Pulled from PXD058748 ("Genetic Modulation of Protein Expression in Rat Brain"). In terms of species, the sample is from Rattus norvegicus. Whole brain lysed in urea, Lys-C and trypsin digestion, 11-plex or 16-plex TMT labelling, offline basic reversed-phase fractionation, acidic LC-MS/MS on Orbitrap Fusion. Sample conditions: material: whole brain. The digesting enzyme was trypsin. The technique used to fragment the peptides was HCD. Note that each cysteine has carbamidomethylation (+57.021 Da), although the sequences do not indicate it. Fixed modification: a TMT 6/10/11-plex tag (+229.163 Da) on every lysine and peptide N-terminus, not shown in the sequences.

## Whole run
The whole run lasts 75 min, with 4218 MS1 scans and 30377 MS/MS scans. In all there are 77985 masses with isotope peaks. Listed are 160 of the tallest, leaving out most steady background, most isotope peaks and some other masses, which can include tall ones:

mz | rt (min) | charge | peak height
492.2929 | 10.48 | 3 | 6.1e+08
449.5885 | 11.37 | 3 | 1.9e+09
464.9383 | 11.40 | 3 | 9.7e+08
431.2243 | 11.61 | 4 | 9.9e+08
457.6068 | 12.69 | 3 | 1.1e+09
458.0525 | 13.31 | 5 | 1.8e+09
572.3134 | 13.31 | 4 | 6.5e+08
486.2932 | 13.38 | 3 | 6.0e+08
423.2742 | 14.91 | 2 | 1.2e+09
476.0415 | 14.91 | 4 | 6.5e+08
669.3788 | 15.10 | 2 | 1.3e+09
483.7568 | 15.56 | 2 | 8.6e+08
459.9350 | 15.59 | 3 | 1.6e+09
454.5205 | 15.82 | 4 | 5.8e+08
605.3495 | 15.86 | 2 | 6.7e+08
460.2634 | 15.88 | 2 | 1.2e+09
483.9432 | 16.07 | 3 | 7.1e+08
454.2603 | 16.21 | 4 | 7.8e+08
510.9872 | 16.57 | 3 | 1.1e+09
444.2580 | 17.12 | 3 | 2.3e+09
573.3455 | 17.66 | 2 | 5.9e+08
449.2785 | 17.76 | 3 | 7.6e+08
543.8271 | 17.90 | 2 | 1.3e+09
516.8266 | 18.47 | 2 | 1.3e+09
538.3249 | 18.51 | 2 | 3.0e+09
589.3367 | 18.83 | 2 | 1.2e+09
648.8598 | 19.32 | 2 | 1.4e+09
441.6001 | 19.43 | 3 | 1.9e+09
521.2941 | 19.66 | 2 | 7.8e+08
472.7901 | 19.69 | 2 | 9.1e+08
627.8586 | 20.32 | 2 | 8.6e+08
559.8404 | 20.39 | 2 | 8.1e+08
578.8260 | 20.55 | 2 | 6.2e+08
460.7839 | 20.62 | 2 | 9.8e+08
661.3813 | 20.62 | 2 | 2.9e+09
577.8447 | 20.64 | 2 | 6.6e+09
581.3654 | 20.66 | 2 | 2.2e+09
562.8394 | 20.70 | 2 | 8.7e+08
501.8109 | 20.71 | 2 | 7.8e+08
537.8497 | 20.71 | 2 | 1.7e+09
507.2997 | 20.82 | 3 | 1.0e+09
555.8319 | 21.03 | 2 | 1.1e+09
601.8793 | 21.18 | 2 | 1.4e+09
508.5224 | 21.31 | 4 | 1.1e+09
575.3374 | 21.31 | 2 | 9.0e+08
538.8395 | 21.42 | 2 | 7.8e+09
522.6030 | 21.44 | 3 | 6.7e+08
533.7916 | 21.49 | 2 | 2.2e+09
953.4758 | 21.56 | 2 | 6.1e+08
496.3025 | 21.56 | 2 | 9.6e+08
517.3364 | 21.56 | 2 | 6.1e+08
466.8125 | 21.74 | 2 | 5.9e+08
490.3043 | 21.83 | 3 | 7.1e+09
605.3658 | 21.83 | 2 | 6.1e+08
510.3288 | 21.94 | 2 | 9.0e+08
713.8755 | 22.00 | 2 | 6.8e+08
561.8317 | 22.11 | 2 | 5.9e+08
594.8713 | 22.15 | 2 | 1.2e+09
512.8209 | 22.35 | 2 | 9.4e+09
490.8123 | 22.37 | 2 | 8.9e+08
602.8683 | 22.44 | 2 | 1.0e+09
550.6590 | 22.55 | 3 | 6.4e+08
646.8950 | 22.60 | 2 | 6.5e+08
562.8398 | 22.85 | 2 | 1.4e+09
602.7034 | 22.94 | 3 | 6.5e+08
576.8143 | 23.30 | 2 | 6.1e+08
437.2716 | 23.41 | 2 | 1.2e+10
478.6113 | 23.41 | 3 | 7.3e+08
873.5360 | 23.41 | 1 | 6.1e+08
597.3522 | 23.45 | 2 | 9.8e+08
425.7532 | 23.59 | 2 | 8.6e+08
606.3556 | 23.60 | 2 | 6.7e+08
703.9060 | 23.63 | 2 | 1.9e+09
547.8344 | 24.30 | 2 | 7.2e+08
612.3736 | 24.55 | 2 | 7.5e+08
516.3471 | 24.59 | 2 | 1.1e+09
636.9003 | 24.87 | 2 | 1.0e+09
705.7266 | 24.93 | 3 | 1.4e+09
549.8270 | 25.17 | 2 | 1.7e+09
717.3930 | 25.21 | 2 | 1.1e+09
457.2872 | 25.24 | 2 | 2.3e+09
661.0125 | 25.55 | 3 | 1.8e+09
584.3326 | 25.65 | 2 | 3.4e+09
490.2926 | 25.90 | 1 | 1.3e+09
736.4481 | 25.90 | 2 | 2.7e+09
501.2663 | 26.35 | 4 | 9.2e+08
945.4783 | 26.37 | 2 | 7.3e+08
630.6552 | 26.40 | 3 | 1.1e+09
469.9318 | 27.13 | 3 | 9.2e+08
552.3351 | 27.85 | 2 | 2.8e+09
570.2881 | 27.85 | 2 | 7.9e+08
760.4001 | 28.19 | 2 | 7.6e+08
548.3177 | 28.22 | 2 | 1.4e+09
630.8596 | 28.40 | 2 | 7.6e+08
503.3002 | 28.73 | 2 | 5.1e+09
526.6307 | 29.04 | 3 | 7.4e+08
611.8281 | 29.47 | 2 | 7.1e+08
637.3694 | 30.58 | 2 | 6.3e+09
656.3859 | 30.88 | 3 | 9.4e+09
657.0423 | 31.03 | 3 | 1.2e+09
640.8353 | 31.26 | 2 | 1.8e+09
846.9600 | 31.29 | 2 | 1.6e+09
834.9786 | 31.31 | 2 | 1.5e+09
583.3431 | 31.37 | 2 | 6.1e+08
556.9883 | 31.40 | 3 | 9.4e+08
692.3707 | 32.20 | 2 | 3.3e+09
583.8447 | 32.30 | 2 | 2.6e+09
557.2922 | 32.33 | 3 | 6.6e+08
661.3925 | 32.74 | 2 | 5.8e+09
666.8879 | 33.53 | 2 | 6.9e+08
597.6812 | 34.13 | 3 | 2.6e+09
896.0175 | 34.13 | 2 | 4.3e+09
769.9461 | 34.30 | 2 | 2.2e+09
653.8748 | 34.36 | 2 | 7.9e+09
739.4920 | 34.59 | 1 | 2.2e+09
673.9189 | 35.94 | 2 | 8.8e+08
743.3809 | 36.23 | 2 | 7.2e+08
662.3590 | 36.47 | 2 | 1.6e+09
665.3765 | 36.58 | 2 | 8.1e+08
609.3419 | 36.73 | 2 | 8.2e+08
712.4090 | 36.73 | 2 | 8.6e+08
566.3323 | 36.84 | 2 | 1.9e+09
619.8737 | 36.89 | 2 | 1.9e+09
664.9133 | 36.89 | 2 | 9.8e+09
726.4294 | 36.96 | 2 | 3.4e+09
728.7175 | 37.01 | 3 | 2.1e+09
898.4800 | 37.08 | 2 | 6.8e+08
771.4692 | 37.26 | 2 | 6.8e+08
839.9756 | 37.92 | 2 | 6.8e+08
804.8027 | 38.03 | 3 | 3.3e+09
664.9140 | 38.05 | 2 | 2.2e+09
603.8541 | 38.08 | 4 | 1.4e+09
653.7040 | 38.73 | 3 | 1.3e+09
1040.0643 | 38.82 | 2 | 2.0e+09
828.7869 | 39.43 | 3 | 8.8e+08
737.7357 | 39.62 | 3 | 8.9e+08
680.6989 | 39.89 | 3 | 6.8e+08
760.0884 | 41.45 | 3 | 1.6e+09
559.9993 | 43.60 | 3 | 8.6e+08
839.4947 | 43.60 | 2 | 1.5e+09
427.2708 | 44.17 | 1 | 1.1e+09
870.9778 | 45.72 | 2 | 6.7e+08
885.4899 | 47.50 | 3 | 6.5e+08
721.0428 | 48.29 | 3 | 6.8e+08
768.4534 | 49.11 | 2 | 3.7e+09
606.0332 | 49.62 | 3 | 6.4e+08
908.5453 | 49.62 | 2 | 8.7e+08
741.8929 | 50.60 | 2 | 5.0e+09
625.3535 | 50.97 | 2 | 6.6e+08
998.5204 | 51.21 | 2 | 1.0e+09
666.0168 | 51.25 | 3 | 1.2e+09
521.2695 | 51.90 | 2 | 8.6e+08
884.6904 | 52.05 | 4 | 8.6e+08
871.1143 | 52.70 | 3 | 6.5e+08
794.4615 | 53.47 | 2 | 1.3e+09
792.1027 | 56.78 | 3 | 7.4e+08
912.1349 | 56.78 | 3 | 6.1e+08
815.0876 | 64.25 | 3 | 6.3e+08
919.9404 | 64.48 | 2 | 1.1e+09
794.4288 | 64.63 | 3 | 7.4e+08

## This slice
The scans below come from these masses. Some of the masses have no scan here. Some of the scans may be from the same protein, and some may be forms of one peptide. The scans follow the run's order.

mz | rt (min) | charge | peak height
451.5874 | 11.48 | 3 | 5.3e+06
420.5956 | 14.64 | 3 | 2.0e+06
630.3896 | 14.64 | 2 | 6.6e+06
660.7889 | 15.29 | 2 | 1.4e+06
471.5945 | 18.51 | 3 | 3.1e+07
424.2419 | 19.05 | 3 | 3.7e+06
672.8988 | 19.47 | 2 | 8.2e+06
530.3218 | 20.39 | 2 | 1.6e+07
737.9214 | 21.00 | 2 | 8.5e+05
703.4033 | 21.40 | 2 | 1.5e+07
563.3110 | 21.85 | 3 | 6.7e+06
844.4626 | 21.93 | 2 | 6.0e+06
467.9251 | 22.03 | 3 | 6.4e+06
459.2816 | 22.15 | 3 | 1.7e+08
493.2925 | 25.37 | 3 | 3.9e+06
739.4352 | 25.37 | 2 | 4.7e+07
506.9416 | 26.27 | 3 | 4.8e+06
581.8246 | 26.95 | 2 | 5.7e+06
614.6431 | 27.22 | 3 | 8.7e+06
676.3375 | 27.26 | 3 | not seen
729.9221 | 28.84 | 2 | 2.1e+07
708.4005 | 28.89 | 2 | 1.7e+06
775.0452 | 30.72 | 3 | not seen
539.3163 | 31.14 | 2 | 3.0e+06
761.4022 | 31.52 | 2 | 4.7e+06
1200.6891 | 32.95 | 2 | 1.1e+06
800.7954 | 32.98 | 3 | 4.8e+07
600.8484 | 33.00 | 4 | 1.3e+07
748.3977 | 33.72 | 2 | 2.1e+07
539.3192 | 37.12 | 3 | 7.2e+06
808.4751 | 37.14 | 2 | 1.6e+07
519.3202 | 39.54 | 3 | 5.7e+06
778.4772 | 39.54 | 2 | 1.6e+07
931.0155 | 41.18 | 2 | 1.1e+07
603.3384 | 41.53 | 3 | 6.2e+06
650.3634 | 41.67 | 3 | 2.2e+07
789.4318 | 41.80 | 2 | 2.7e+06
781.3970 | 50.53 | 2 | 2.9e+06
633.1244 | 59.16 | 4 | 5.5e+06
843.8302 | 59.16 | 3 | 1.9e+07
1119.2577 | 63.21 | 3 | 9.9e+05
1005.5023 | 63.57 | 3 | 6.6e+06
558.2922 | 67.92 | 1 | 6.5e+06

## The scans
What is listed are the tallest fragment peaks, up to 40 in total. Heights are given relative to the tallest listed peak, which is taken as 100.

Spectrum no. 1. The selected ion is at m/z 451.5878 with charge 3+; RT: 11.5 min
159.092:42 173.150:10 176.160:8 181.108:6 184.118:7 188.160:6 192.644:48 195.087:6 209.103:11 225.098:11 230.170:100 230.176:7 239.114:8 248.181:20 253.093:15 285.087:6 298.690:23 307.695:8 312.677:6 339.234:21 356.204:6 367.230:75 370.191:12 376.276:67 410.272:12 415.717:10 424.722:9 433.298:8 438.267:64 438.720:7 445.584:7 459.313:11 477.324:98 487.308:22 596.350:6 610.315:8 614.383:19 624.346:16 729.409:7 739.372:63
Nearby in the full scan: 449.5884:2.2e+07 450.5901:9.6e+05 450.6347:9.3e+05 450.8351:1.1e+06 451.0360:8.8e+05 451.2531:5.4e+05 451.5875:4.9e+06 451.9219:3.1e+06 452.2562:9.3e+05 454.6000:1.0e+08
Sequence: HAWDHTK
How sure: confident, 99%
Close rivals: none
Protein: Nucleolar protein 16 (Nop16, Q1RP77)
Fragment annotation:
159.09 imm. W
184.12 b1++
225.10 internal DH-CO
230.17 cleaved tag
239.11 internal HT
253.09 internal DH
298.69 y3-H2O++
307.70 y3++
312.68 b3++
339.23 a1
356.20 y4-H2O++
367.23 b1
370.19 b4++
376.28 y1
410.27 a2
438.27 b2
438.72 b5++
445.58 p-H2O+++
459.31 y2-H2O
477.32 y2
596.35 a3
614.38 y3
624.35 b3
729.41 y4
739.37 b4

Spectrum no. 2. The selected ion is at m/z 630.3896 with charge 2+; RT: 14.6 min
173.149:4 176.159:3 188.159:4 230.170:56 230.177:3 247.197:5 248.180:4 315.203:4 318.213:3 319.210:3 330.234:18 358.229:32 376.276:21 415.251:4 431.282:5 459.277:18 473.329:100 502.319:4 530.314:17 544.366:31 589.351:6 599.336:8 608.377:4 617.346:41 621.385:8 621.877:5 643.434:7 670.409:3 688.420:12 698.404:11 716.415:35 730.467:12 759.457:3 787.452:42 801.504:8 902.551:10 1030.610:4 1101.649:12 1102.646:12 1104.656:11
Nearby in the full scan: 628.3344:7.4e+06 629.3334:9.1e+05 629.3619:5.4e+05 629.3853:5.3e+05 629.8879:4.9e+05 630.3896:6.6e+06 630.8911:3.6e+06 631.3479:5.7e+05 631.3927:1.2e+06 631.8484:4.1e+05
Sequence: QTASVAPK
How sure: confident, 99%
Close rivals: none
Protein: Sodium/iodide cotransporter (Slc5a5, Q63008)
Fragment annotation:
230.17 cleaved tag
330.23 a1
358.23 b1
376.28 y1
431.28 a2
459.28 b2
473.33 y2
502.32 a3
530.31 b3
544.37 y3
589.35 a4
599.34 b4-H2O
617.35 b4
621.39 p-H2O++
621.88 p-NH3++
643.43 y4
688.42 a5
698.40 b5-H2O
716.42 b5
730.47 y5
759.46 a6
787.45 b6
801.50 y6
902.55 y7

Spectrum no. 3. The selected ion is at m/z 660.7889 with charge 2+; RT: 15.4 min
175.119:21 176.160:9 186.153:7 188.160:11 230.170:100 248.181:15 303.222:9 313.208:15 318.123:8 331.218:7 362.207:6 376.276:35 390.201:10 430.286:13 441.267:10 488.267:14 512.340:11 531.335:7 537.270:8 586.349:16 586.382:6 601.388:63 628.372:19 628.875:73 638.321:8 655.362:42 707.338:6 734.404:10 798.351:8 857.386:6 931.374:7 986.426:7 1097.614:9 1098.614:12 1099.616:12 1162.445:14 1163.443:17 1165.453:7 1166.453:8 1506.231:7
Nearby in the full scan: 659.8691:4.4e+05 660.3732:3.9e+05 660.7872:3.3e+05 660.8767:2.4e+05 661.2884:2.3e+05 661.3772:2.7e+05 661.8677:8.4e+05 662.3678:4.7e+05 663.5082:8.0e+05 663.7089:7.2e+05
Sequence: CFTCSTCR
How sure: fairly confident, 85%
Close rivals: other (doubtful, 15%)
Protein: LIM domain only 4 (Lmo4, A0ABK0LM80)
Fragment annotation:
175.12 y1
230.17 cleaved tag
318.12 y2-NH3
362.21 a1
390.20 b1
537.27 b2
638.32 b3
798.35 b4
931.37 y7
986.43 b6

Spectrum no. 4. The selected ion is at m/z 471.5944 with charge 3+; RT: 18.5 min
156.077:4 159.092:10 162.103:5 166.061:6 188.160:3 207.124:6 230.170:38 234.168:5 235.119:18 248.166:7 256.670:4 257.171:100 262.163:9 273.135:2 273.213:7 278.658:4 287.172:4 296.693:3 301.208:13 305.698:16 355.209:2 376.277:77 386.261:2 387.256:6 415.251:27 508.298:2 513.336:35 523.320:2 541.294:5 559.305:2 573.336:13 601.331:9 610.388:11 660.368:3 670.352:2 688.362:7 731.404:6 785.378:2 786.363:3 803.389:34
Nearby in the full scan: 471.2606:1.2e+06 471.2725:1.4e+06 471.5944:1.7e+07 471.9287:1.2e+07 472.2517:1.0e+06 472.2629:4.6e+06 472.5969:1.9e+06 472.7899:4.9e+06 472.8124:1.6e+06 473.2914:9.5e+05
Sequence: ANWSDPHK
How sure: confident, 99%
Close rivals: none
Protein: L-xylulose reductase (Dcxr, Q920P0)
Fragment annotation:
159.09 imm. W
207.12 internal PH-CO
230.17 cleaved tag
235.12 internal PH
257.17 y2++
273.21 a1
301.21 b1
305.70 y3++
376.28 y1
387.26 a2
415.25 b2
513.34 y2
573.34 a3
601.33 b3
610.39 y3
660.37 a4
670.35 b4-H2O
688.36 b4
785.38 b5-H2O
786.36 b5-NH3
803.39 b5

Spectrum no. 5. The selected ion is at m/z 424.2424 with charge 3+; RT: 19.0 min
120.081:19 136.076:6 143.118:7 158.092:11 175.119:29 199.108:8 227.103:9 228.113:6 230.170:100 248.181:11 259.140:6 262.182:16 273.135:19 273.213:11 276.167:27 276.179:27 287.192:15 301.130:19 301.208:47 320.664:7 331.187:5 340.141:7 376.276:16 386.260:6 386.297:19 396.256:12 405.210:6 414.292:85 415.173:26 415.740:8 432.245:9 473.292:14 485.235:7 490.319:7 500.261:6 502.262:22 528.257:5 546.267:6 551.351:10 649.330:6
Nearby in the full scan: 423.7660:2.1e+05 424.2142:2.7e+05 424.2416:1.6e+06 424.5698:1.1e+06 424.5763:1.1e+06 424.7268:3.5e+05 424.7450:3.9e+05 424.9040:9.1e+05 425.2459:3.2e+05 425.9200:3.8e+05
Sequence: AIHAFPETR
How sure: confident, 99%
Close rivals: none
Protein: Formin 1 (Fmn1, D4A4Y9)
Fragment annotation:
120.08 imm. F
158.09 y1-NH3
175.12 y1
199.11 internal PE-CO
227.10 internal PE
230.17 cleaved tag
259.14 y2-NH3
273.21 a1
276.17 y2
276.18 b3++
301.21 b1
386.30 a2
405.21 y3
414.29 b2
485.24 y4-NH3
502.26 y4
551.35 b3
649.33 y5

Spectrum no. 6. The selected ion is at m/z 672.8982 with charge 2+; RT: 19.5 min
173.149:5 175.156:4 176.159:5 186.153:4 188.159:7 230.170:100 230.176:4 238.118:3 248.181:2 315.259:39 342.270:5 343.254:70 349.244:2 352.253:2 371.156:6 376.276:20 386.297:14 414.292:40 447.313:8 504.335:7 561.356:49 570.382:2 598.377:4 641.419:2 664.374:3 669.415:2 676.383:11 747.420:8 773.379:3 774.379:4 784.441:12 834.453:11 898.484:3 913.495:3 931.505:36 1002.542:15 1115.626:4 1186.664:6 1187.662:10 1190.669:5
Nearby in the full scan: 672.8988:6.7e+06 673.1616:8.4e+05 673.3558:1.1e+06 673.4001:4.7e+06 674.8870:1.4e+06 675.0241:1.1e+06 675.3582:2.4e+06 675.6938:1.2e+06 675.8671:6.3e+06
Sequence: LAPSADGGAK
How sure: confident, 99%
Close rivals: none
Protein: Metallo-beta-lactamase domain-containing protein 1 (Mblac1, Q6AYD1)
Fragment annotation:
230.17 cleaved tag
315.26 a1
343.25 b1
371.16 internal PSAD
376.28 y1
386.30 a2
414.29 b2
447.31 y2
504.34 y3
561.36 y4
570.38 a4
598.38 b4
641.42 a5
669.42 b5
676.38 y5
747.42 y6
784.44 b6
834.45 y7
898.48 b8
913.50 y8-H2O
931.51 y8
1002.54 y9

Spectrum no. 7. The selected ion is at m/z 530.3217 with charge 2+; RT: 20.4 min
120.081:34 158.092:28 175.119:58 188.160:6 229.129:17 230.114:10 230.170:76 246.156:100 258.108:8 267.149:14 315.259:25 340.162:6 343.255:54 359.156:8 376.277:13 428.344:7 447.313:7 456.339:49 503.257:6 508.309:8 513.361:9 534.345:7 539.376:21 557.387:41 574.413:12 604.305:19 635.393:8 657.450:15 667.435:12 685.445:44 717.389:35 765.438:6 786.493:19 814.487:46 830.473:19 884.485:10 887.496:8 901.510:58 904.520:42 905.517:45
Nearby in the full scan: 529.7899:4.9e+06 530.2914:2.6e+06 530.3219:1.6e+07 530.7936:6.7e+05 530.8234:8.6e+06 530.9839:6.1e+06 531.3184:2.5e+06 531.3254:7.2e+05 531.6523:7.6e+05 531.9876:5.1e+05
Sequence: LLTQEAR
How sure: confident, 99%
Close rivals: none
Protein: Teneurin transmembrane protein 4 (Tenm4, A0ABK0LJN5)
Fragment annotation:
158.09 y1-NH3
175.12 y1
229.13 y2-NH3
230.11 internal TQ
230.17 cleaved tag
246.16 y2
258.11 internal QE
315.26 a1
343.26 b1
359.16 internal TQE
428.34 a2
456.34 b2
503.26 y4
539.38 b3-H2O
557.39 b3
604.31 y5
657.45 a4
667.44 b4-H2O
685.45 b4
717.39 y6
786.49 a5
814.49 b5

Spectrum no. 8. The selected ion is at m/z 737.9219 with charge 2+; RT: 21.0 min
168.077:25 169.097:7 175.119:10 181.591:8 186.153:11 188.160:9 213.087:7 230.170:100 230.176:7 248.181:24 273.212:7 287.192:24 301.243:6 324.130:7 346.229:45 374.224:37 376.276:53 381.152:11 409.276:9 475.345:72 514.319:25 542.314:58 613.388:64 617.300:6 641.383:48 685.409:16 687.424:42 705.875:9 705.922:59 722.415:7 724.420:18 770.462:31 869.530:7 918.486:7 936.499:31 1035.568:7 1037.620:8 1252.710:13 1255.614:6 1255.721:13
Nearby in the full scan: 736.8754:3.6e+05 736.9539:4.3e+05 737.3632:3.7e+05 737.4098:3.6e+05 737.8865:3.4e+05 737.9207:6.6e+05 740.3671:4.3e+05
Sequence: GSPAVM[+15.9949]PDVK
How sure: confident, 99%
Close rivals: none
Protein: Tudor domain-containing protein 7 (Tdrd7, Q9R1R4)
Fragment annotation:
230.17 cleaved tag
287.19 b1
346.23 a2
374.22 b2
376.28 y1
475.35 y2
514.32 a4
542.31 b4
613.39 a5
641.38 b5
687.42 y4
705.92 p-CH4SO++
724.42 b6-CH4SO
770.46 y5-CH4SO
869.53 y6-CH4SO
936.50 b8-CH4SO
1035.57 b9-CH4SO
1037.62 y8-CH4SO

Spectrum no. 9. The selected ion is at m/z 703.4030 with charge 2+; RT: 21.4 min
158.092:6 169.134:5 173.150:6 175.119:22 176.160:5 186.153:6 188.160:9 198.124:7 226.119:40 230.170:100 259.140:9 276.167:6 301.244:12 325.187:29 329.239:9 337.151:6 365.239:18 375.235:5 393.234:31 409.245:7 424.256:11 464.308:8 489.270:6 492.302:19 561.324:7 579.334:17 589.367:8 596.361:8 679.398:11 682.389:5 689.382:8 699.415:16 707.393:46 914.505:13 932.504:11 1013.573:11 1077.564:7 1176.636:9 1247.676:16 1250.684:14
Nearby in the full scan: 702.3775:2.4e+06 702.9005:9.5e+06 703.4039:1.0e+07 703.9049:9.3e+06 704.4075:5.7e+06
Sequence: YVSQPQVVTR
How sure: confident, 99%
Close rivals: none
Protein: Synaptogyrin-2 (Syngr2, O54980)
Fragment annotation:
158.09 y1-NH3
175.12 y1
198.12 internal QP-CO
226.12 internal QP
230.17 cleaved tag
259.14 y2-NH3
276.17 y2
325.19 internal PQV
365.24 a1
375.24 y3
393.23 b1
424.26 internal PQVV
464.31 a2
492.30 b2
561.32 b3-H2O
579.33 b3
679.40 a4
682.39 y6-NH3
689.38 b4-H2O
699.42 y6
707.39 b4
914.51 y8
932.50 b6
1013.57 y9

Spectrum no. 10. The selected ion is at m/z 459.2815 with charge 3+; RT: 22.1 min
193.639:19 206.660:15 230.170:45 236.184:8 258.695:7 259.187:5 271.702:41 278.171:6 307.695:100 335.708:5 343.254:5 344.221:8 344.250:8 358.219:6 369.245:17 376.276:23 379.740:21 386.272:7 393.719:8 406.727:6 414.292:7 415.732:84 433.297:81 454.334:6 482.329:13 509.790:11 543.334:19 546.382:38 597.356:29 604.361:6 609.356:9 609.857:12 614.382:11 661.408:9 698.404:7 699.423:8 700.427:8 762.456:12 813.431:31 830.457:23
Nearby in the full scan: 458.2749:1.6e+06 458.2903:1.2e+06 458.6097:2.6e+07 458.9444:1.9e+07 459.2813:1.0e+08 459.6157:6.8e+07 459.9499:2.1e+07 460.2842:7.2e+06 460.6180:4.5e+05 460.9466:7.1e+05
Sequence: RIDTDLGK
How sure: confident, 99%
Close rivals: none
Protein: Succinate dehydrogenase [ubiquinone] iron-sulfur subunit, mitochondrial (Sdhb, P21913)
Fragment annotation:
193.64 b1++
230.17 cleaved tag
307.70 b3++
358.22 b4++
376.28 y1
386.27 b1
406.73 b5-H2O++
415.73 b5++
433.30 y2
482.33 b2-NH3
546.38 y3
597.36 b3-NH3
614.38 b3
661.41 y4
698.40 b4-NH3
762.46 y5
813.43 b5-NH3
830.46 b5

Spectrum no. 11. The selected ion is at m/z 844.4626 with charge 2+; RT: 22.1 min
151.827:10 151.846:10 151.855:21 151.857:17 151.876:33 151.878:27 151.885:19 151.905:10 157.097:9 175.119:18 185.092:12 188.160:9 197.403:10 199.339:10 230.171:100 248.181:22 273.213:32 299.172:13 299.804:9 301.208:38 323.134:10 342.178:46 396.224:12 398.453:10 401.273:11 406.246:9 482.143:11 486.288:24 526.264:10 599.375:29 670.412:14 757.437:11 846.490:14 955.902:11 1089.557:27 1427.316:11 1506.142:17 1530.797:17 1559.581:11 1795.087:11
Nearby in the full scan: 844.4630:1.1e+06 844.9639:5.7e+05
Sequence: AQGLASTSTVPSPSR
How sure: fairly confident, 90%
Close rivals: none
Protein: AN1-type zinc finger protein 2B (Zfand2b, Q4KLG9)
Fragment annotation:
175.12 y1
230.17 cleaved tag
273.21 a1
299.17 internal QGL
301.21 b1
342.18 y3-NH3
401.27 a2
486.29 b3
526.26 y5-NH3
599.38 b4
670.41 b5
757.44 b6
1089.56 y11

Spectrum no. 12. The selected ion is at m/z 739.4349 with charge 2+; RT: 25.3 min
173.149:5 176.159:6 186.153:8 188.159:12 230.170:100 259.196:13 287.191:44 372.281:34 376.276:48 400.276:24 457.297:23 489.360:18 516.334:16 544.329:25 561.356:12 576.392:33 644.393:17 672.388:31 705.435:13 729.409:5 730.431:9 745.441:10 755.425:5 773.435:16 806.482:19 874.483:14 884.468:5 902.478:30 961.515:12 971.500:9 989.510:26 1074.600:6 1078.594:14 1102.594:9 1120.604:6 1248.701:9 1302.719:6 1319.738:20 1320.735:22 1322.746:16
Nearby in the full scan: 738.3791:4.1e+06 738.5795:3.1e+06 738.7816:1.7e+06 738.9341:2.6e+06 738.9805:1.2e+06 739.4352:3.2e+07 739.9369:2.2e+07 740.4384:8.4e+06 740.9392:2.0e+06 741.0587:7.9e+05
Sequence: GLGSQTESLK
How sure: confident, 99%
Close rivals: none
Protein: Disco-interacting protein 2 homolog C (Dip2c, D3ZZB0)
Fragment annotation:
230.17 cleaved tag
259.20 a1
287.19 b1
372.28 a2
376.28 y1
400.28 b2
457.30 b3
489.36 y2
516.33 a4
544.33 b4
576.39 y3
644.39 a5
672.39 b5
705.44 y4
730.43 p-H2O++
745.44 a6
755.43 b6-H2O
773.44 b6
806.48 y5
874.48 a7
884.47 b7-H2O
902.48 b7
961.52 a8
971.50 b8-H2O
989.51 b8
1074.60 a9
1078.59 y8
1102.59 b9

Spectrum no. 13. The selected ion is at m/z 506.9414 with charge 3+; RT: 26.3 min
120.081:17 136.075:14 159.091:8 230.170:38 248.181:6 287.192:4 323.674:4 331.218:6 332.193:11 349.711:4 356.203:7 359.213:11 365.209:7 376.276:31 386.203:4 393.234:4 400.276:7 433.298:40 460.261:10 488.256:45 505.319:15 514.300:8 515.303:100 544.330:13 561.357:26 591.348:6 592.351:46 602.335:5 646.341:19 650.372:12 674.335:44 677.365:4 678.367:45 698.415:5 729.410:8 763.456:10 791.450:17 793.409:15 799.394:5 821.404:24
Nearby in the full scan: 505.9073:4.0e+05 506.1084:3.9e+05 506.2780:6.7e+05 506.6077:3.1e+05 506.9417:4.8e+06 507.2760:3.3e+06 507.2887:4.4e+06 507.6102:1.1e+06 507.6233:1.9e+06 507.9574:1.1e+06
Sequence: EEWFHQGK
How sure: confident, 99%
Close rivals: none
Protein: RCG36779 (rCG_36779, A6JSG8)
Fragment annotation:
120.08 imm. F
159.09 imm. W
230.17 cleaved tag
331.22 a1
349.71 y4++
359.21 b1
376.28 y1
433.30 y2
460.26 a2
488.26 b2
544.33 y3-NH3
561.36 y3
646.34 a3
674.34 b3
698.42 y4
793.41 a4
821.40 b4

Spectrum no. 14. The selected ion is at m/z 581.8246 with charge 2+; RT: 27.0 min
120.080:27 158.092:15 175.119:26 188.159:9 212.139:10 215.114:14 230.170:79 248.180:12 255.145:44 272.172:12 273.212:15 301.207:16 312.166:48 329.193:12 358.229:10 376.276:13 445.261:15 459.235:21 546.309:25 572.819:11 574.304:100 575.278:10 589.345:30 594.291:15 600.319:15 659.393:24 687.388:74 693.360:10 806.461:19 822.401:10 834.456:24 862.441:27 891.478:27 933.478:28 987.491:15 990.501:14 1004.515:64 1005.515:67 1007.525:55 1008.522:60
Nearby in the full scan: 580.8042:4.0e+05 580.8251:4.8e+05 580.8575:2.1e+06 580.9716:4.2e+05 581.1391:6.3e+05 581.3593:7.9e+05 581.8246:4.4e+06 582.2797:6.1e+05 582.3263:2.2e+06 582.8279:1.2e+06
Sequence: AGSELFGPR
How sure: confident, 99%
Close rivals: none
Protein: Cullin-9 (Cul9, A0A0G2K652)
Fragment annotation:
120.08 imm. F
158.09 y1-NH3
175.12 y1
230.17 cleaved tag
255.15 y2-NH3
272.17 y2
273.21 a1
301.21 b1
312.17 y3-NH3
329.19 y3
358.23 b2
445.26 b3
459.24 y4-NH3
546.31 a4
572.82 p-H2O++
574.30 b4
589.35 y5
659.39 a5
687.39 b5
806.46 a6
834.46 b6
862.44 y8
891.48 b7

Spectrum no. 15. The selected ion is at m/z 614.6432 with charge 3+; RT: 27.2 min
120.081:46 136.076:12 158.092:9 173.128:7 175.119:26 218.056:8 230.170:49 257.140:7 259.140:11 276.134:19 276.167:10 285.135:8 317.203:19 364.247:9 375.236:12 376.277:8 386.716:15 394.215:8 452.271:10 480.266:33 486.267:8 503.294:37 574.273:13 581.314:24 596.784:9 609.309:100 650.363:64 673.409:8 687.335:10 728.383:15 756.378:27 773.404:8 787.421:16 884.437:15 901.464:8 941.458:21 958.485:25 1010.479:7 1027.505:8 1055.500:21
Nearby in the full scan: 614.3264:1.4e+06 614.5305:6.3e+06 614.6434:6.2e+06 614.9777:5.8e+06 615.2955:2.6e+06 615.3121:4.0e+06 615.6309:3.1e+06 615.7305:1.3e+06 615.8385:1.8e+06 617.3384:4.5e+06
Sequence: SYEFQGNHFQVTR
How sure: confident, 99%
Close rivals: none
Protein: Dipeptidyl peptidase 3 (Dpp3, O55096)
Fragment annotation:
120.08 imm. F
136.08 imm. Y
158.09 y1-NH3
175.12 y1
230.17 cleaved tag
257.14 internal HF-CO
259.14 y2-NH3
276.13 internal FQ
276.17 y2
285.14 internal HF
317.20 b1
375.24 y3
394.22 y6++
452.27 a2
480.27 b2
486.27 y4-NH3
503.29 y4
581.31 a3
596.78 b8++
609.31 b3
650.36 y5
728.38 a4
756.38 b4
787.42 y6
884.44 b5
901.46 y7
941.46 b6
958.49 y8
1027.51 a7
1055.50 b7

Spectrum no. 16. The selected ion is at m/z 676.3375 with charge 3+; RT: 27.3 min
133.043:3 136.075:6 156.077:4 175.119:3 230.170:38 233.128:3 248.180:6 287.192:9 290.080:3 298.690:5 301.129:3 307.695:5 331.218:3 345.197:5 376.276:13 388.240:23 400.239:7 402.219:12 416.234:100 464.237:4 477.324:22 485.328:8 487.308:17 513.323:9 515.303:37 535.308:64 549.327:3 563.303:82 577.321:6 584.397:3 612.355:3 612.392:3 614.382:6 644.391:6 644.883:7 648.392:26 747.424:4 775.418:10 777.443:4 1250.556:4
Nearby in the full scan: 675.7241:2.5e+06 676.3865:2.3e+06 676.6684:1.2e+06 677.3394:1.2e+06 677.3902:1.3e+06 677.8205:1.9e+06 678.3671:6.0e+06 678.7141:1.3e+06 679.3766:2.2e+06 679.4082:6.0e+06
Sequence: DGLPYCEADYHTK
How sure: confident, 99%
Close rivals: none
Protein: Actin-binding LIM protein 2 (Ablim2, Q6KC51)
Fragment annotation:
133.04 imm. C(cam)
136.08 imm. Y
230.17 cleaved tag
298.69 y3-H2O++
307.70 y3++
345.20 b1
376.28 y1
402.22 b2
477.32 y2
487.31 a3
515.30 b3
612.36 b4
614.38 y3
747.42 a5
775.42 b5
777.44 y4
1250.56 b9

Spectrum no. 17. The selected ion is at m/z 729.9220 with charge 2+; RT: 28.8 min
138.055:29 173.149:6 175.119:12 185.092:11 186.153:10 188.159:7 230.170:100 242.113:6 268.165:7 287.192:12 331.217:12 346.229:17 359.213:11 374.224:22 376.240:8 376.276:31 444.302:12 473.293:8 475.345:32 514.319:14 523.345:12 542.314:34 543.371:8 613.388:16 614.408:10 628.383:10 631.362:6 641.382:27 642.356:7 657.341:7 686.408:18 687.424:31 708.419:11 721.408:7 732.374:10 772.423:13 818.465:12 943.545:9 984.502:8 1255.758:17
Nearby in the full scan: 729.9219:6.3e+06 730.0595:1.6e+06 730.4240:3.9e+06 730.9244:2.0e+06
Relative to scan 8, the neutral mass is about 16.00 Da lighter. The peaks in common include that scan's b1, b2, b4, b5, y1, y2 and y4.
Sequence: GSPAVMPDVK
How sure: confident, 99%
Close rivals: none
Protein: Tudor domain-containing protein 7 (Tdrd7, Q9R1R4)
Fragment annotation:
230.17 cleaved tag
268.17 internal PAV
287.19 b1
346.23 a2
374.22 b2
376.28 y1
475.35 y2
514.32 a4
542.31 b4
613.39 a5
641.38 b5
687.42 y4
721.41 p-NH3++
772.42 b6
818.47 y5
984.50 b8

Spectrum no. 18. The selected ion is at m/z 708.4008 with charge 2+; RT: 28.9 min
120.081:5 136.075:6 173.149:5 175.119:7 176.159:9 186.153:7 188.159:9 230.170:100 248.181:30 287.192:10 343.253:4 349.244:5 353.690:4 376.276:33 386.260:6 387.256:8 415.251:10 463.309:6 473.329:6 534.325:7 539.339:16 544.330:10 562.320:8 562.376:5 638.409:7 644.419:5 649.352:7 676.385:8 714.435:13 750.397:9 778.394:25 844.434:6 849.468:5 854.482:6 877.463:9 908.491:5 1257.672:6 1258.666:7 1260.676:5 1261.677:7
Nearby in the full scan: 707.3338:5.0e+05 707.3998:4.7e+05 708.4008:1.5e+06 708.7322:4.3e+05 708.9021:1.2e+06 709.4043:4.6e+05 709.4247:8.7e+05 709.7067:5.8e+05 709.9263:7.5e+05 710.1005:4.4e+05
Sequence: GQFSEVYK
How sure: confident, 99%
Close rivals: none
Protein: Serine/threonine-protein kinase Nek6 (Nek6, P59895)
Fragment annotation:
120.08 imm. F
136.08 imm. Y
230.17 cleaved tag
287.19 b1
376.28 y1
387.26 a2
415.25 b2
534.33 a3
539.34 y2
562.32 b3
638.41 y3
649.35 b4
750.40 a5
778.39 b5
849.47 a6
854.48 y5
877.46 b6

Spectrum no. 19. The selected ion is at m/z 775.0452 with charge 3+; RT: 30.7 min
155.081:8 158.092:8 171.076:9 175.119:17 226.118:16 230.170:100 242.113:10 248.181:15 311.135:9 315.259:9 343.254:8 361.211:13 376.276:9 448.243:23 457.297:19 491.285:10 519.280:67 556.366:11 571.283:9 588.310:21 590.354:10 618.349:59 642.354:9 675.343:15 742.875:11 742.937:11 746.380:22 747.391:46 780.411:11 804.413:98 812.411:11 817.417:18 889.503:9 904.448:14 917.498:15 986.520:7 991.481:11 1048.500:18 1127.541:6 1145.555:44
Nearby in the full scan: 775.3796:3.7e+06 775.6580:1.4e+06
Sequence: MSAVEGICTPGSSAASPQTSR
How sure: confident, 99%
Close rivals: none
Protein: Complement C5 (C5, P08650)
Fragment annotation:
155.08 internal PG
158.09 y1-NH3
175.12 y1
226.12 internal PQ
230.17 cleaved tag
242.11 internal PGS
361.21 b1
448.24 b2
491.29 a3
519.28 b3
571.28 y5-NH3
588.31 y5
590.35 a4
618.35 b4
675.34 y6
746.38 y7
747.39 b5
804.41 b6
817.42 y8
889.50 a7
904.45 y9
917.50 b7
991.48 y10
1048.50 y11
1127.54 y12-H2O
1145.56 y12

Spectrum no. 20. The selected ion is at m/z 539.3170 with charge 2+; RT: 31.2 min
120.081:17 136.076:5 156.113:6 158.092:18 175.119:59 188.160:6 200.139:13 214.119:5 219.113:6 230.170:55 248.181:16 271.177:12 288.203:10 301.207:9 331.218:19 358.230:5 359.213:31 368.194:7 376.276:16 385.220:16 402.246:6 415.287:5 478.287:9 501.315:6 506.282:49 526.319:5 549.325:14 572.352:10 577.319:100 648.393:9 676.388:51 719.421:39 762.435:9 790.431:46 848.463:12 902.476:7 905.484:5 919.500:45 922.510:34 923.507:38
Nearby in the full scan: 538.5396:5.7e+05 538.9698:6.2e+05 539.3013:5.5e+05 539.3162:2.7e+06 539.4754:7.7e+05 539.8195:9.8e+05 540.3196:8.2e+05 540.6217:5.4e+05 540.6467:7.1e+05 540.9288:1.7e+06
Sequence: EFAVNLR
How sure: confident, 99%
Close rivals: none
Protein: Cullin-9 (Cul9, A0A0G2K652)
Fragment annotation:
120.08 imm. F
158.09 y1-NH3
175.12 y1
214.12 internal VN
219.11 internal FA
230.17 cleaved tag
271.18 y2-NH3
288.20 y2
331.22 a1
359.21 b1
385.22 y3-NH3
402.25 y3
478.29 a2
501.32 y4
506.28 b2
549.33 a3
572.35 y5
577.32 b3
648.39 a4
676.39 b4
719.42 y6
762.44 a5
790.43 b5

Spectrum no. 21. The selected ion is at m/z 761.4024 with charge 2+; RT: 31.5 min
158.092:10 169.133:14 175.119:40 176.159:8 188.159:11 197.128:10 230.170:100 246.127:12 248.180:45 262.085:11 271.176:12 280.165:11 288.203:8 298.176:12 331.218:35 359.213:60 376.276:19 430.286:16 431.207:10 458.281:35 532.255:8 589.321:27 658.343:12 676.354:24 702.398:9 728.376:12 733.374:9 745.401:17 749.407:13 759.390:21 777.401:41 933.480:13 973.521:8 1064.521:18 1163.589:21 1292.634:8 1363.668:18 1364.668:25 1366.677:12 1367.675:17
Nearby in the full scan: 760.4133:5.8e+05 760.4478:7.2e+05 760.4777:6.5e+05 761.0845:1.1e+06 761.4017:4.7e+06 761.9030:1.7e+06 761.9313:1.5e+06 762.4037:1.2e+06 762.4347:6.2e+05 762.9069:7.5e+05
Sequence: EVMSTPVTCLR
How sure: confident, 99%
Close rivals: none
Protein: H(+)/Cl(-) exchange transporter 7 (Clcn7, P51799)
Fragment annotation:
158.09 y1-NH3
169.13 internal PV-CO
175.12 y1
197.13 internal PV
230.17 cleaved tag
262.09 internal TC
271.18 y2-NH3
280.17 internal TPV-H2O
288.20 y2
298.18 internal TPV
331.22 a1
359.21 b1
430.29 a2
431.21 y3-NH3
458.28 b2
532.26 y4-NH3
589.32 b3
658.34 b4-H2O
676.35 b4
728.38 y6-NH3
745.40 y6
749.41 a5
759.39 b5-H2O
777.40 b5
933.48 y8
973.52 b7
1064.52 y9
1163.59 y10

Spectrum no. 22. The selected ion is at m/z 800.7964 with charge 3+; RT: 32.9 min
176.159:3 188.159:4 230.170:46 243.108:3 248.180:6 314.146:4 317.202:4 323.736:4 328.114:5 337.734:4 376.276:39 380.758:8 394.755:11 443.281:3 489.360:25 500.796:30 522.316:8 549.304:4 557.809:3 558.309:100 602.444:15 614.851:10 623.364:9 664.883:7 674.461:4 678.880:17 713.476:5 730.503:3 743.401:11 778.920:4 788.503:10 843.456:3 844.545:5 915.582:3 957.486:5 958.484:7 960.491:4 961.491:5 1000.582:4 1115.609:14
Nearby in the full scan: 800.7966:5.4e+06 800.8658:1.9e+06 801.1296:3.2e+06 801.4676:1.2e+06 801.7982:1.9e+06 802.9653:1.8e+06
Sequence: SKNPDDLQEANQLIK
How sure: confident, 99%
Close rivals: none
Protein: ADP-ribosylation factor-binding protein GGA3 (Gga3, A0A0G2JV04)
Fragment annotation:
230.17 cleaved tag
243.11 internal NQ
314.15 internal ANQ
317.20 b1
328.11 internal PDD
337.73 b2++
376.28 y1
394.76 b3++
443.28 b4++
489.36 y2
500.80 b5++
549.30 b6-H2O++
558.31 b6++
602.44 y3
614.85 b7++
674.46 b2
678.88 b8++
713.48 y4-NH3
730.50 y4
743.40 b9++
778.92 b10++
788.50 b3
844.55 y5
915.58 y6
1000.58 b5
1115.61 b6

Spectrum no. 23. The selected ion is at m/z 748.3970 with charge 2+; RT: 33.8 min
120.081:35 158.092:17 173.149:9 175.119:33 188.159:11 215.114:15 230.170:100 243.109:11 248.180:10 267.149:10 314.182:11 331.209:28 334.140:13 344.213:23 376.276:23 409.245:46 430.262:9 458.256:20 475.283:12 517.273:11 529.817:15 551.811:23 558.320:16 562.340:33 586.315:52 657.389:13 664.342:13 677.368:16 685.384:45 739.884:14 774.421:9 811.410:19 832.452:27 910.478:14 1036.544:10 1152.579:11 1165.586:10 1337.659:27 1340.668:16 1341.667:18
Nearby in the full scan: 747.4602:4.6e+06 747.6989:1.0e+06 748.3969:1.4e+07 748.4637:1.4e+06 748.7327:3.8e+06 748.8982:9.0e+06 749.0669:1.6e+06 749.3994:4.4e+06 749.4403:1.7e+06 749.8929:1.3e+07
Sequence: NNQVFFGEVGR
How sure: confident, 99%
Close rivals: none
Protein: Mitoguardin 2 (Miga2, A6JTY1)
Fragment annotation:
120.08 imm. F
158.09 y1-NH3
175.12 y1
215.11 y2-NH3
230.17 cleaved tag
243.11 internal NQ
314.18 y3-NH3
331.21 y3
334.14 internal FGE
344.21 b1
430.26 a2
458.26 b2
517.27 y5
558.32 a3
586.32 b3
657.39 a4
664.34 y6
685.38 b4
739.88 p-NH3++
811.41 y7
832.45 b5
910.48 y8
1036.54 b7
1152.58 y10
1165.59 b8

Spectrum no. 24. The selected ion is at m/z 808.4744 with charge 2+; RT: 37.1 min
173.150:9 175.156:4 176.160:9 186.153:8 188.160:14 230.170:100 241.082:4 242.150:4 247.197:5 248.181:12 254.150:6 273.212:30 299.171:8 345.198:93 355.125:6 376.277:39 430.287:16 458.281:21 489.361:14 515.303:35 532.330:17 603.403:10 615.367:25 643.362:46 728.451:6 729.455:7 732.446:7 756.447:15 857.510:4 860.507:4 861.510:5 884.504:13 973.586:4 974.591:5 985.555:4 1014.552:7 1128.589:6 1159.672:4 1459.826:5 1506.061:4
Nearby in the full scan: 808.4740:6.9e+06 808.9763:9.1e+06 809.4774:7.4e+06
Sequence: DLGQLQENLK
How sure: confident, 99%
Close rivals: none
Protein: Cell division cycle and apoptosis regulator protein 1 (Ccar1, D4A2P1)
Fragment annotation:
230.17 cleaved tag
242.15 internal QL
299.17 internal LGQ
345.20 b1
376.28 y1
430.29 a2
458.28 b2
489.36 y2
515.30 b3
603.40 y3
615.37 a4
643.36 b4
728.45 a5
732.45 y4
756.45 b5
860.51 y5
884.50 b6
973.59 y6
974.59 y6 M+1

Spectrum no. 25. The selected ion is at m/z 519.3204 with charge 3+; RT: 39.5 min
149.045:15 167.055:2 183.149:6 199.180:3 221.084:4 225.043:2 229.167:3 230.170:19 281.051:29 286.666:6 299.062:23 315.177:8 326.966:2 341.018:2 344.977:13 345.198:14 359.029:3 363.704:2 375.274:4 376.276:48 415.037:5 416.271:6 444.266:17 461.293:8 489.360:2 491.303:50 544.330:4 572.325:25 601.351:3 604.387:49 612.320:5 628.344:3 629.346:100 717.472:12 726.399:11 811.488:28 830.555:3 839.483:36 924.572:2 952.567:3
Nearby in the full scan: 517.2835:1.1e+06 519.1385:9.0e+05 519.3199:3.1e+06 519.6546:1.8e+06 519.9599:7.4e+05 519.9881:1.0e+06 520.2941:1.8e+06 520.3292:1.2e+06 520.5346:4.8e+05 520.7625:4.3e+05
Sequence: DVQGPLILDK
How sure: confident, 99%
Close rivals: none
Protein: Complex I intermediate-associated protein 30, mitochondrial (Ndufaf1, A6HPG9)
Fragment annotation:
230.17 cleaved tag
345.20 b1
376.28 y1
416.27 a2
444.27 b2
491.30 y2
544.33 a3
572.33 b3
601.35 a4
604.39 y3
612.32 b4-NH3
629.35 b4
717.47 y4
726.40 b5
811.49 a6
830.56 y5
839.48 b6
924.57 a7
952.57 b7

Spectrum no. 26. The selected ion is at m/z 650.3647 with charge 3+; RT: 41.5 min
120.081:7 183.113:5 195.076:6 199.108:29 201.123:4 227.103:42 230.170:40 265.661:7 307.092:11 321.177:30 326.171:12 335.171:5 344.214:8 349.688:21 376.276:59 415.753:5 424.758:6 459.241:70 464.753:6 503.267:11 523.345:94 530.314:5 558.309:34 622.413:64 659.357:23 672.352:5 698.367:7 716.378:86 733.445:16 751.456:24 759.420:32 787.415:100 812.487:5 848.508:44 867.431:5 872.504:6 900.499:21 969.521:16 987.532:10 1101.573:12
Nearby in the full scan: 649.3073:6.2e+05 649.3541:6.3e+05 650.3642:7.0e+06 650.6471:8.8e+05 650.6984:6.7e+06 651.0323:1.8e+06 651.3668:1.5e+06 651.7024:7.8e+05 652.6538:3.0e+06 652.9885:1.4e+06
Sequence: NDVTGALSNPEVFK
How sure: confident, 99%
Close rivals: none
Protein: Ribosyldihydronicotinamide dehydrogenase [quinone] (Nqo2, Q6AY80)
Fragment annotation:
120.08 imm. F
183.11 internal VT-H2O
199.11 internal PE-CO
201.12 internal VT
227.10 internal PE
230.17 cleaved tag
326.17 internal PEV
344.21 b1
376.28 y1
415.75 y5-H2O++
424.76 y5++
459.24 b2
523.35 y2
530.31 a3
558.31 b3
622.41 y3
659.36 b4
698.37 b5-H2O
716.38 b5
733.45 y4-H2O
751.46 y4
759.42 a6
787.42 b6
848.51 y5
872.50 a7
900.50 b7
969.52 b8-H2O
987.53 b8
1101.57 b9

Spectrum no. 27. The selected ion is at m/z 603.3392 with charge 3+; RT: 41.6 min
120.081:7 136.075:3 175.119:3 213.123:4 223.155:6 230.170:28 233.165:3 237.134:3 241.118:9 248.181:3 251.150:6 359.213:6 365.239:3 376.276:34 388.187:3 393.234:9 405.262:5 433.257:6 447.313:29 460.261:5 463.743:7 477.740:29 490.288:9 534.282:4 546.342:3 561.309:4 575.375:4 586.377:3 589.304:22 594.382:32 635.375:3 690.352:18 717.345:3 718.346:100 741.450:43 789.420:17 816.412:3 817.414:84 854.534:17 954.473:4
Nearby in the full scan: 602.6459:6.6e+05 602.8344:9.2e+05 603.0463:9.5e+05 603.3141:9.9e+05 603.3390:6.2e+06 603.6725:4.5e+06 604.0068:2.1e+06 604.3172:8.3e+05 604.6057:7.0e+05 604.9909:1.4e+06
Sequence: ETEEVHLFFAK
How sure: confident, 99%
Close rivals: none
Protein: Rho guanine nucleotide exchange factor 9 (Arhgef9, Q9QX73)
Fragment annotation:
120.08 imm. F
223.16 internal HL-CO
230.17 cleaved tag
237.13 internal VH
251.15 internal HL
359.21 b1
376.28 y1
447.31 y2
460.26 b2
477.74 b6++
534.28 b7++
561.31 a3
589.30 b3
594.38 y3
690.35 a4
718.35 b4
741.45 y4
789.42 a5
817.41 b5
854.53 y5
954.47 b6

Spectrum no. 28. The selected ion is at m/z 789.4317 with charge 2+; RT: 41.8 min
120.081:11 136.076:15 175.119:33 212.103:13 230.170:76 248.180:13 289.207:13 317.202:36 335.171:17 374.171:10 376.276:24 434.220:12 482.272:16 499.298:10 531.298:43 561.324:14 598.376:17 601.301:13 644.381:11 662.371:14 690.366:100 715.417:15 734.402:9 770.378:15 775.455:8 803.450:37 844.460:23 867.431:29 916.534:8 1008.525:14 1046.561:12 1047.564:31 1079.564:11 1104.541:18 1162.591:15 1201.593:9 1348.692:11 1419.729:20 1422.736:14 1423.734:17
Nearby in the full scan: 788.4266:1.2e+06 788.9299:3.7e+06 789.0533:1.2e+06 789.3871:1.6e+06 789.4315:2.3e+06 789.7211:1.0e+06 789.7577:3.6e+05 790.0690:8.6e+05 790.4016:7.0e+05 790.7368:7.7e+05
Sequence: SVDLAEYAPNLR via the M+1 peak
How sure: fairly confident, 90%
Close rivals: none
Protein: PPFIA binding protein 2 (Ppfibp2, A0A8I5ZVX1)
Fragment annotation:
136.08 imm. Y
175.12 y1
230.17 cleaved tag
289.21 a1
317.20 b1
482.27 y4-NH3
499.30 y4
531.30 b3
644.38 b4
715.42 b5
844.46 b6
1046.56 y9
1047.56 y9 M+1

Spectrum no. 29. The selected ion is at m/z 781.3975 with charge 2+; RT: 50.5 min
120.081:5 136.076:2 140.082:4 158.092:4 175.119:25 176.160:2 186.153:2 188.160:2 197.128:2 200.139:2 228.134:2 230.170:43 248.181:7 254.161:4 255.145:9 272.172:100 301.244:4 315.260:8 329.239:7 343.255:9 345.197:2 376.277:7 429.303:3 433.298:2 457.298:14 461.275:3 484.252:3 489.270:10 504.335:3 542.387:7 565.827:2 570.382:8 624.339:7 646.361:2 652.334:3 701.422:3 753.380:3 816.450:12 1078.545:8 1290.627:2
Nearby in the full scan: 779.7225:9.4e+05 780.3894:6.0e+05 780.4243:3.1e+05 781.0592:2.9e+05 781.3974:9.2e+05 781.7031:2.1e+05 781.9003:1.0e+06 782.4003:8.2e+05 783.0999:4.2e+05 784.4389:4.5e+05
Sequence: INLMDFDPDPR
How sure: confident, 99%
Close rivals: none
Protein: Sodium/iodide cotransporter (Slc5a5, Q63008)
Fragment annotation:
120.08 imm. F
158.09 y1-NH3
175.12 y1
200.14 internal NL-CO
228.13 internal NL
230.17 cleaved tag
254.16 y2-H2O
255.15 y2-NH3
272.17 y2
315.26 a1
343.26 b1
429.30 a2
457.30 b2
484.25 y4
542.39 a3
570.38 b3
701.42 b4
816.45 b5
1078.55 b7
1290.63 b9

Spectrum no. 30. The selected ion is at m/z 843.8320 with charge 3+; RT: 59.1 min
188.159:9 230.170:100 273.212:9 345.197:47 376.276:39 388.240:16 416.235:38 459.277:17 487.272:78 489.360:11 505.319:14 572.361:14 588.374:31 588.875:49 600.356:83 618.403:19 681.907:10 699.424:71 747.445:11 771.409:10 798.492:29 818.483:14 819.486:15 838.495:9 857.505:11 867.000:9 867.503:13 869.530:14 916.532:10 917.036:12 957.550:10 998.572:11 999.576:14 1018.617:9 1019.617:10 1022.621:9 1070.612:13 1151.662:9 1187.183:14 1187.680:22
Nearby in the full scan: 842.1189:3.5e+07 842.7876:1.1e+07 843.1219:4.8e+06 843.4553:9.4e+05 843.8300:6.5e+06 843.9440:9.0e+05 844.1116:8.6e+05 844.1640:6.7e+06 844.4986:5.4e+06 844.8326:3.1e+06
Sequence: DAALVVAEAVADKAELEK
How sure: confident, 99%
Close rivals: none
Protein: Ran GTPase-activating protein 1 (Rangap1, A0A0G2K5R3)
Fragment annotation:
230.17 cleaved tag
345.20 b1
376.28 y1
388.24 a2
416.24 b2
459.28 a3
487.27 b3
505.32 y2
572.36 a4
588.37 y6++
600.36 b4
618.40 y3
699.42 b5
747.45 y4
798.49 b6
818.48 y5
819.49 y5 M+1
869.53 b7
998.57 b8

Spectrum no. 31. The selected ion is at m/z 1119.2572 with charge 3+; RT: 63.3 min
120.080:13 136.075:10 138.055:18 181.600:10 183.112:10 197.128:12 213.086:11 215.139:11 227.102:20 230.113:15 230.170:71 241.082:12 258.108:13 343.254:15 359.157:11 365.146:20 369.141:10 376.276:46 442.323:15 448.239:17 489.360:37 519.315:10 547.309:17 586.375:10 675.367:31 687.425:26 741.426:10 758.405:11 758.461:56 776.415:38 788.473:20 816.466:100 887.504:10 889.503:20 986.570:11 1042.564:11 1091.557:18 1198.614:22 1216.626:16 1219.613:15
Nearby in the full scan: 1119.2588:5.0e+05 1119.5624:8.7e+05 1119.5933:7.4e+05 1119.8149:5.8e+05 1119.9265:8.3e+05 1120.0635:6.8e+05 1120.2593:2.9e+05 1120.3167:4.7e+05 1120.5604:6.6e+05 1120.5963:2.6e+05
Sequence: LVSGTEPESSVLGSVTAEFSYVEPGDLK
How sure: fairly confident, 90%
Close rivals: none
Protein: C2 calcium-dependent domain containing 2 (C2cd2, A6IQH6)
Fragment annotation:
120.08 imm. F
136.08 imm. Y
227.10 internal EP
230.17 cleaved tag
343.25 b1
376.28 y1
442.32 b2
489.36 y2
586.38 b4
687.43 b5
758.46 y5
788.47 a6
816.47 b6
887.50 y6
986.57 y7
1042.56 b8
1198.61 b10-H2O
1216.63 b10

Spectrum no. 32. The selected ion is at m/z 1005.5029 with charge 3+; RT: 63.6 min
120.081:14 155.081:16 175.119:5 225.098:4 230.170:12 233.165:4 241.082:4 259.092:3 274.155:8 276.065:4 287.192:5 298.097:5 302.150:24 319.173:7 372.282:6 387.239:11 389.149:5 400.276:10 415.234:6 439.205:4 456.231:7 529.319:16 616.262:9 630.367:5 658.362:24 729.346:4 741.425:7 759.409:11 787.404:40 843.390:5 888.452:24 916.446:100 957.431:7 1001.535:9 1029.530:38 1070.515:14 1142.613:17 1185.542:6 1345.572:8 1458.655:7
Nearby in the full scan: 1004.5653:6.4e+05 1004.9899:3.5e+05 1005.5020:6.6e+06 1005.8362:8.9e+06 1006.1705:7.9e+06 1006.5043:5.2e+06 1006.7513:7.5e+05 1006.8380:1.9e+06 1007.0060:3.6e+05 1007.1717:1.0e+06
Sequence: GIEEEEILPGFILCDLNNLCHSGR
How sure: confident, 99%
Close rivals: none
Protein: G1 to S phase transition 1 (Gspt1, M0RC00)
Fragment annotation:
120.08 imm. F
155.08 internal PG
175.12 y1
225.10 internal HS
230.17 cleaved tag
241.08 internal EE-H2O
259.09 internal EE
276.07 internal CD
287.19 b1
298.10 internal CH
302.15 internal PGF
319.17 y3
372.28 a2
389.15 internal LCD
400.28 b2
415.23 internal LPGF
439.21 y4-NH3
456.23 y4
529.32 b3
616.26 y5
630.37 a4
658.36 b4
729.35 y6
759.41 a5
787.40 b5
843.39 y7
888.45 a6
916.45 b6
957.43 y8
1001.54 a7
1029.53 b7
1070.52 y9
1142.61 b8
1185.54 y10
1345.57 y11
1458.66 y12

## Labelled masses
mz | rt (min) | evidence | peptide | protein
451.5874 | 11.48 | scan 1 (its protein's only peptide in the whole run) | HAWDHTK | Nop16 (rests on one peptide)
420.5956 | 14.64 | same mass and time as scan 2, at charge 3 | QTASVAPK | Slc5a5
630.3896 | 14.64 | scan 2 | QTASVAPK | Slc5a5
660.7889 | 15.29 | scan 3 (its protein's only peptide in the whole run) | CFTCSTCR | Lmo4 (rests on one peptide)
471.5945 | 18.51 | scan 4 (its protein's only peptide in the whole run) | ANWSDPHK | Dcxr (rests on one peptide)
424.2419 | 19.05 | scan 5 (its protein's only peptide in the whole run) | AIHAFPETR | Fmn1 (rests on one peptide)
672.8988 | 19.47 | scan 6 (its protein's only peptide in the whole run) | LAPSADGGAK | Mblac1 (rests on one peptide)
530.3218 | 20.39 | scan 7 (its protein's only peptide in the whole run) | LLTQEAR | Tenm4 (rests on one peptide)
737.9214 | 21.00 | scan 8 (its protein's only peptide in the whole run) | GSPAVM[+15.9949]PDVK | Tdrd7 (rests on one peptide)
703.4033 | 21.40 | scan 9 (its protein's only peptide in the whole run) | YVSQPQVVTR | Syngr2 (rests on one peptide)
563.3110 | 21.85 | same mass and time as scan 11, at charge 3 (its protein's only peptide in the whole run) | AQGLASTSTVPSPSR | Zfand2b (rests on one peptide)
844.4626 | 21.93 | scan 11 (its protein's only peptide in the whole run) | AQGLASTSTVPSPSR | Zfand2b (rests on one peptide)
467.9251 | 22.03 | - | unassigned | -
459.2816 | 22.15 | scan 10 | RIDTDLGK | Sdhb
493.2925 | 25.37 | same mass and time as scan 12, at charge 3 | GLGSQTESLK | Dip2c
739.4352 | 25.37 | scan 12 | GLGSQTESLK | Dip2c
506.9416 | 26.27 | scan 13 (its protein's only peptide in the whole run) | EEWFHQGK | RCG36779 (A6JSG8) (rests on one peptide)
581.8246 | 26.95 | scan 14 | AGSELFGPR | Cul9
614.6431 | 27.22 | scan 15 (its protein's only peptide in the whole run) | SYEFQGNHFQVTR | Dpp3 (rests on one peptide)
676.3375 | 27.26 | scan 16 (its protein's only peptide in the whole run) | DGLPYCEADYHTK | Ablim2 (rests on one peptide)
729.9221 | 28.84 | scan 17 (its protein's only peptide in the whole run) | GSPAVMPDVK | Tdrd7 (rests on one peptide)
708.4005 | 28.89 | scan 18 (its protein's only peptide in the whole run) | GQFSEVYK | Nek6 (rests on one peptide)
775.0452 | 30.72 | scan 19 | MSAVEGICTPGSSAASPQTSR | C5
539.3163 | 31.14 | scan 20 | EFAVNLR | Cul9
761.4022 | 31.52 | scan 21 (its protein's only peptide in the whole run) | EVMSTPVTCLR | Clcn7 (rests on one peptide)
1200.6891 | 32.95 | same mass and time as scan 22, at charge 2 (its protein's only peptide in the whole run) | SKNPDDLQEANQLIK | Gga3 (rests on one peptide)
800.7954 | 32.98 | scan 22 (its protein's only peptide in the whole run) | SKNPDDLQEANQLIK | Gga3 (rests on one peptide)
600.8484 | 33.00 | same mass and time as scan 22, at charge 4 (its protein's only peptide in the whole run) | SKNPDDLQEANQLIK | Gga3 (rests on one peptide)
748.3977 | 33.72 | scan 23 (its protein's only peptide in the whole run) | NNQVFFGEVGR | Miga2 (rests on one peptide)
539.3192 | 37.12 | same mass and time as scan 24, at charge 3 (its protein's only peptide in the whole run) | DLGQLQENLK | Ccar1 (rests on one peptide)
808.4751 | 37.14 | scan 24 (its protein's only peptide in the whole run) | DLGQLQENLK | Ccar1 (rests on one peptide)
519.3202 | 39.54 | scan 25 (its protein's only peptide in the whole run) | DVQGPLILDK | Ndufaf1 (rests on one peptide)
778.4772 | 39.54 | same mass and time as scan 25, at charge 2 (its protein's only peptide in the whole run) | DVQGPLILDK | Ndufaf1 (rests on one peptide)
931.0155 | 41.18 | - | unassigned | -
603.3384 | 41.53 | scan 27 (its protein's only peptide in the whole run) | ETEEVHLFFAK | Arhgef9 (rests on one peptide)
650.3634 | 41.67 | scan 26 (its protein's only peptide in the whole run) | NDVTGALSNPEVFK | Nqo2 (rests on one peptide)
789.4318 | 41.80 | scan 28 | SVDLAEYAPNLR via the M+1 peak | Ppfibp2
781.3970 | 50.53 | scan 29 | INLMDFDPDPR | Slc5a5
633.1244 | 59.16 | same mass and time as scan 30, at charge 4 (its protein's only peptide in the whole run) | DAALVVAEAVADKAELEK | Rangap1 (rests on one peptide)
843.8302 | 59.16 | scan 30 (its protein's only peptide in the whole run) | DAALVVAEAVADKAELEK | Rangap1 (rests on one peptide)
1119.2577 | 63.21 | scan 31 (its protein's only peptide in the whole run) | LVSGTEPESSVLGSVTAEFSYVEPGDLK | C2cd2 (rests on one peptide)
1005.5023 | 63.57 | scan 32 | GIEEEEILPGFILCDLNNLCHSGR | Gspt1
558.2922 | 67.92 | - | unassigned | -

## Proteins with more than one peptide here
- Scans 2 and 29: 2 peptides of Sodium/iodide cotransporter (Slc5a5, Q63008). These scans cover residues 229-239 and 565-572 of its 618 residues.
- Scans 14 and 20: 2 peptides of Cullin-9 (Cul9, A0A0G2K652). These scans cover residues 1503-1511 and 2329-2335 of its 2541 residues.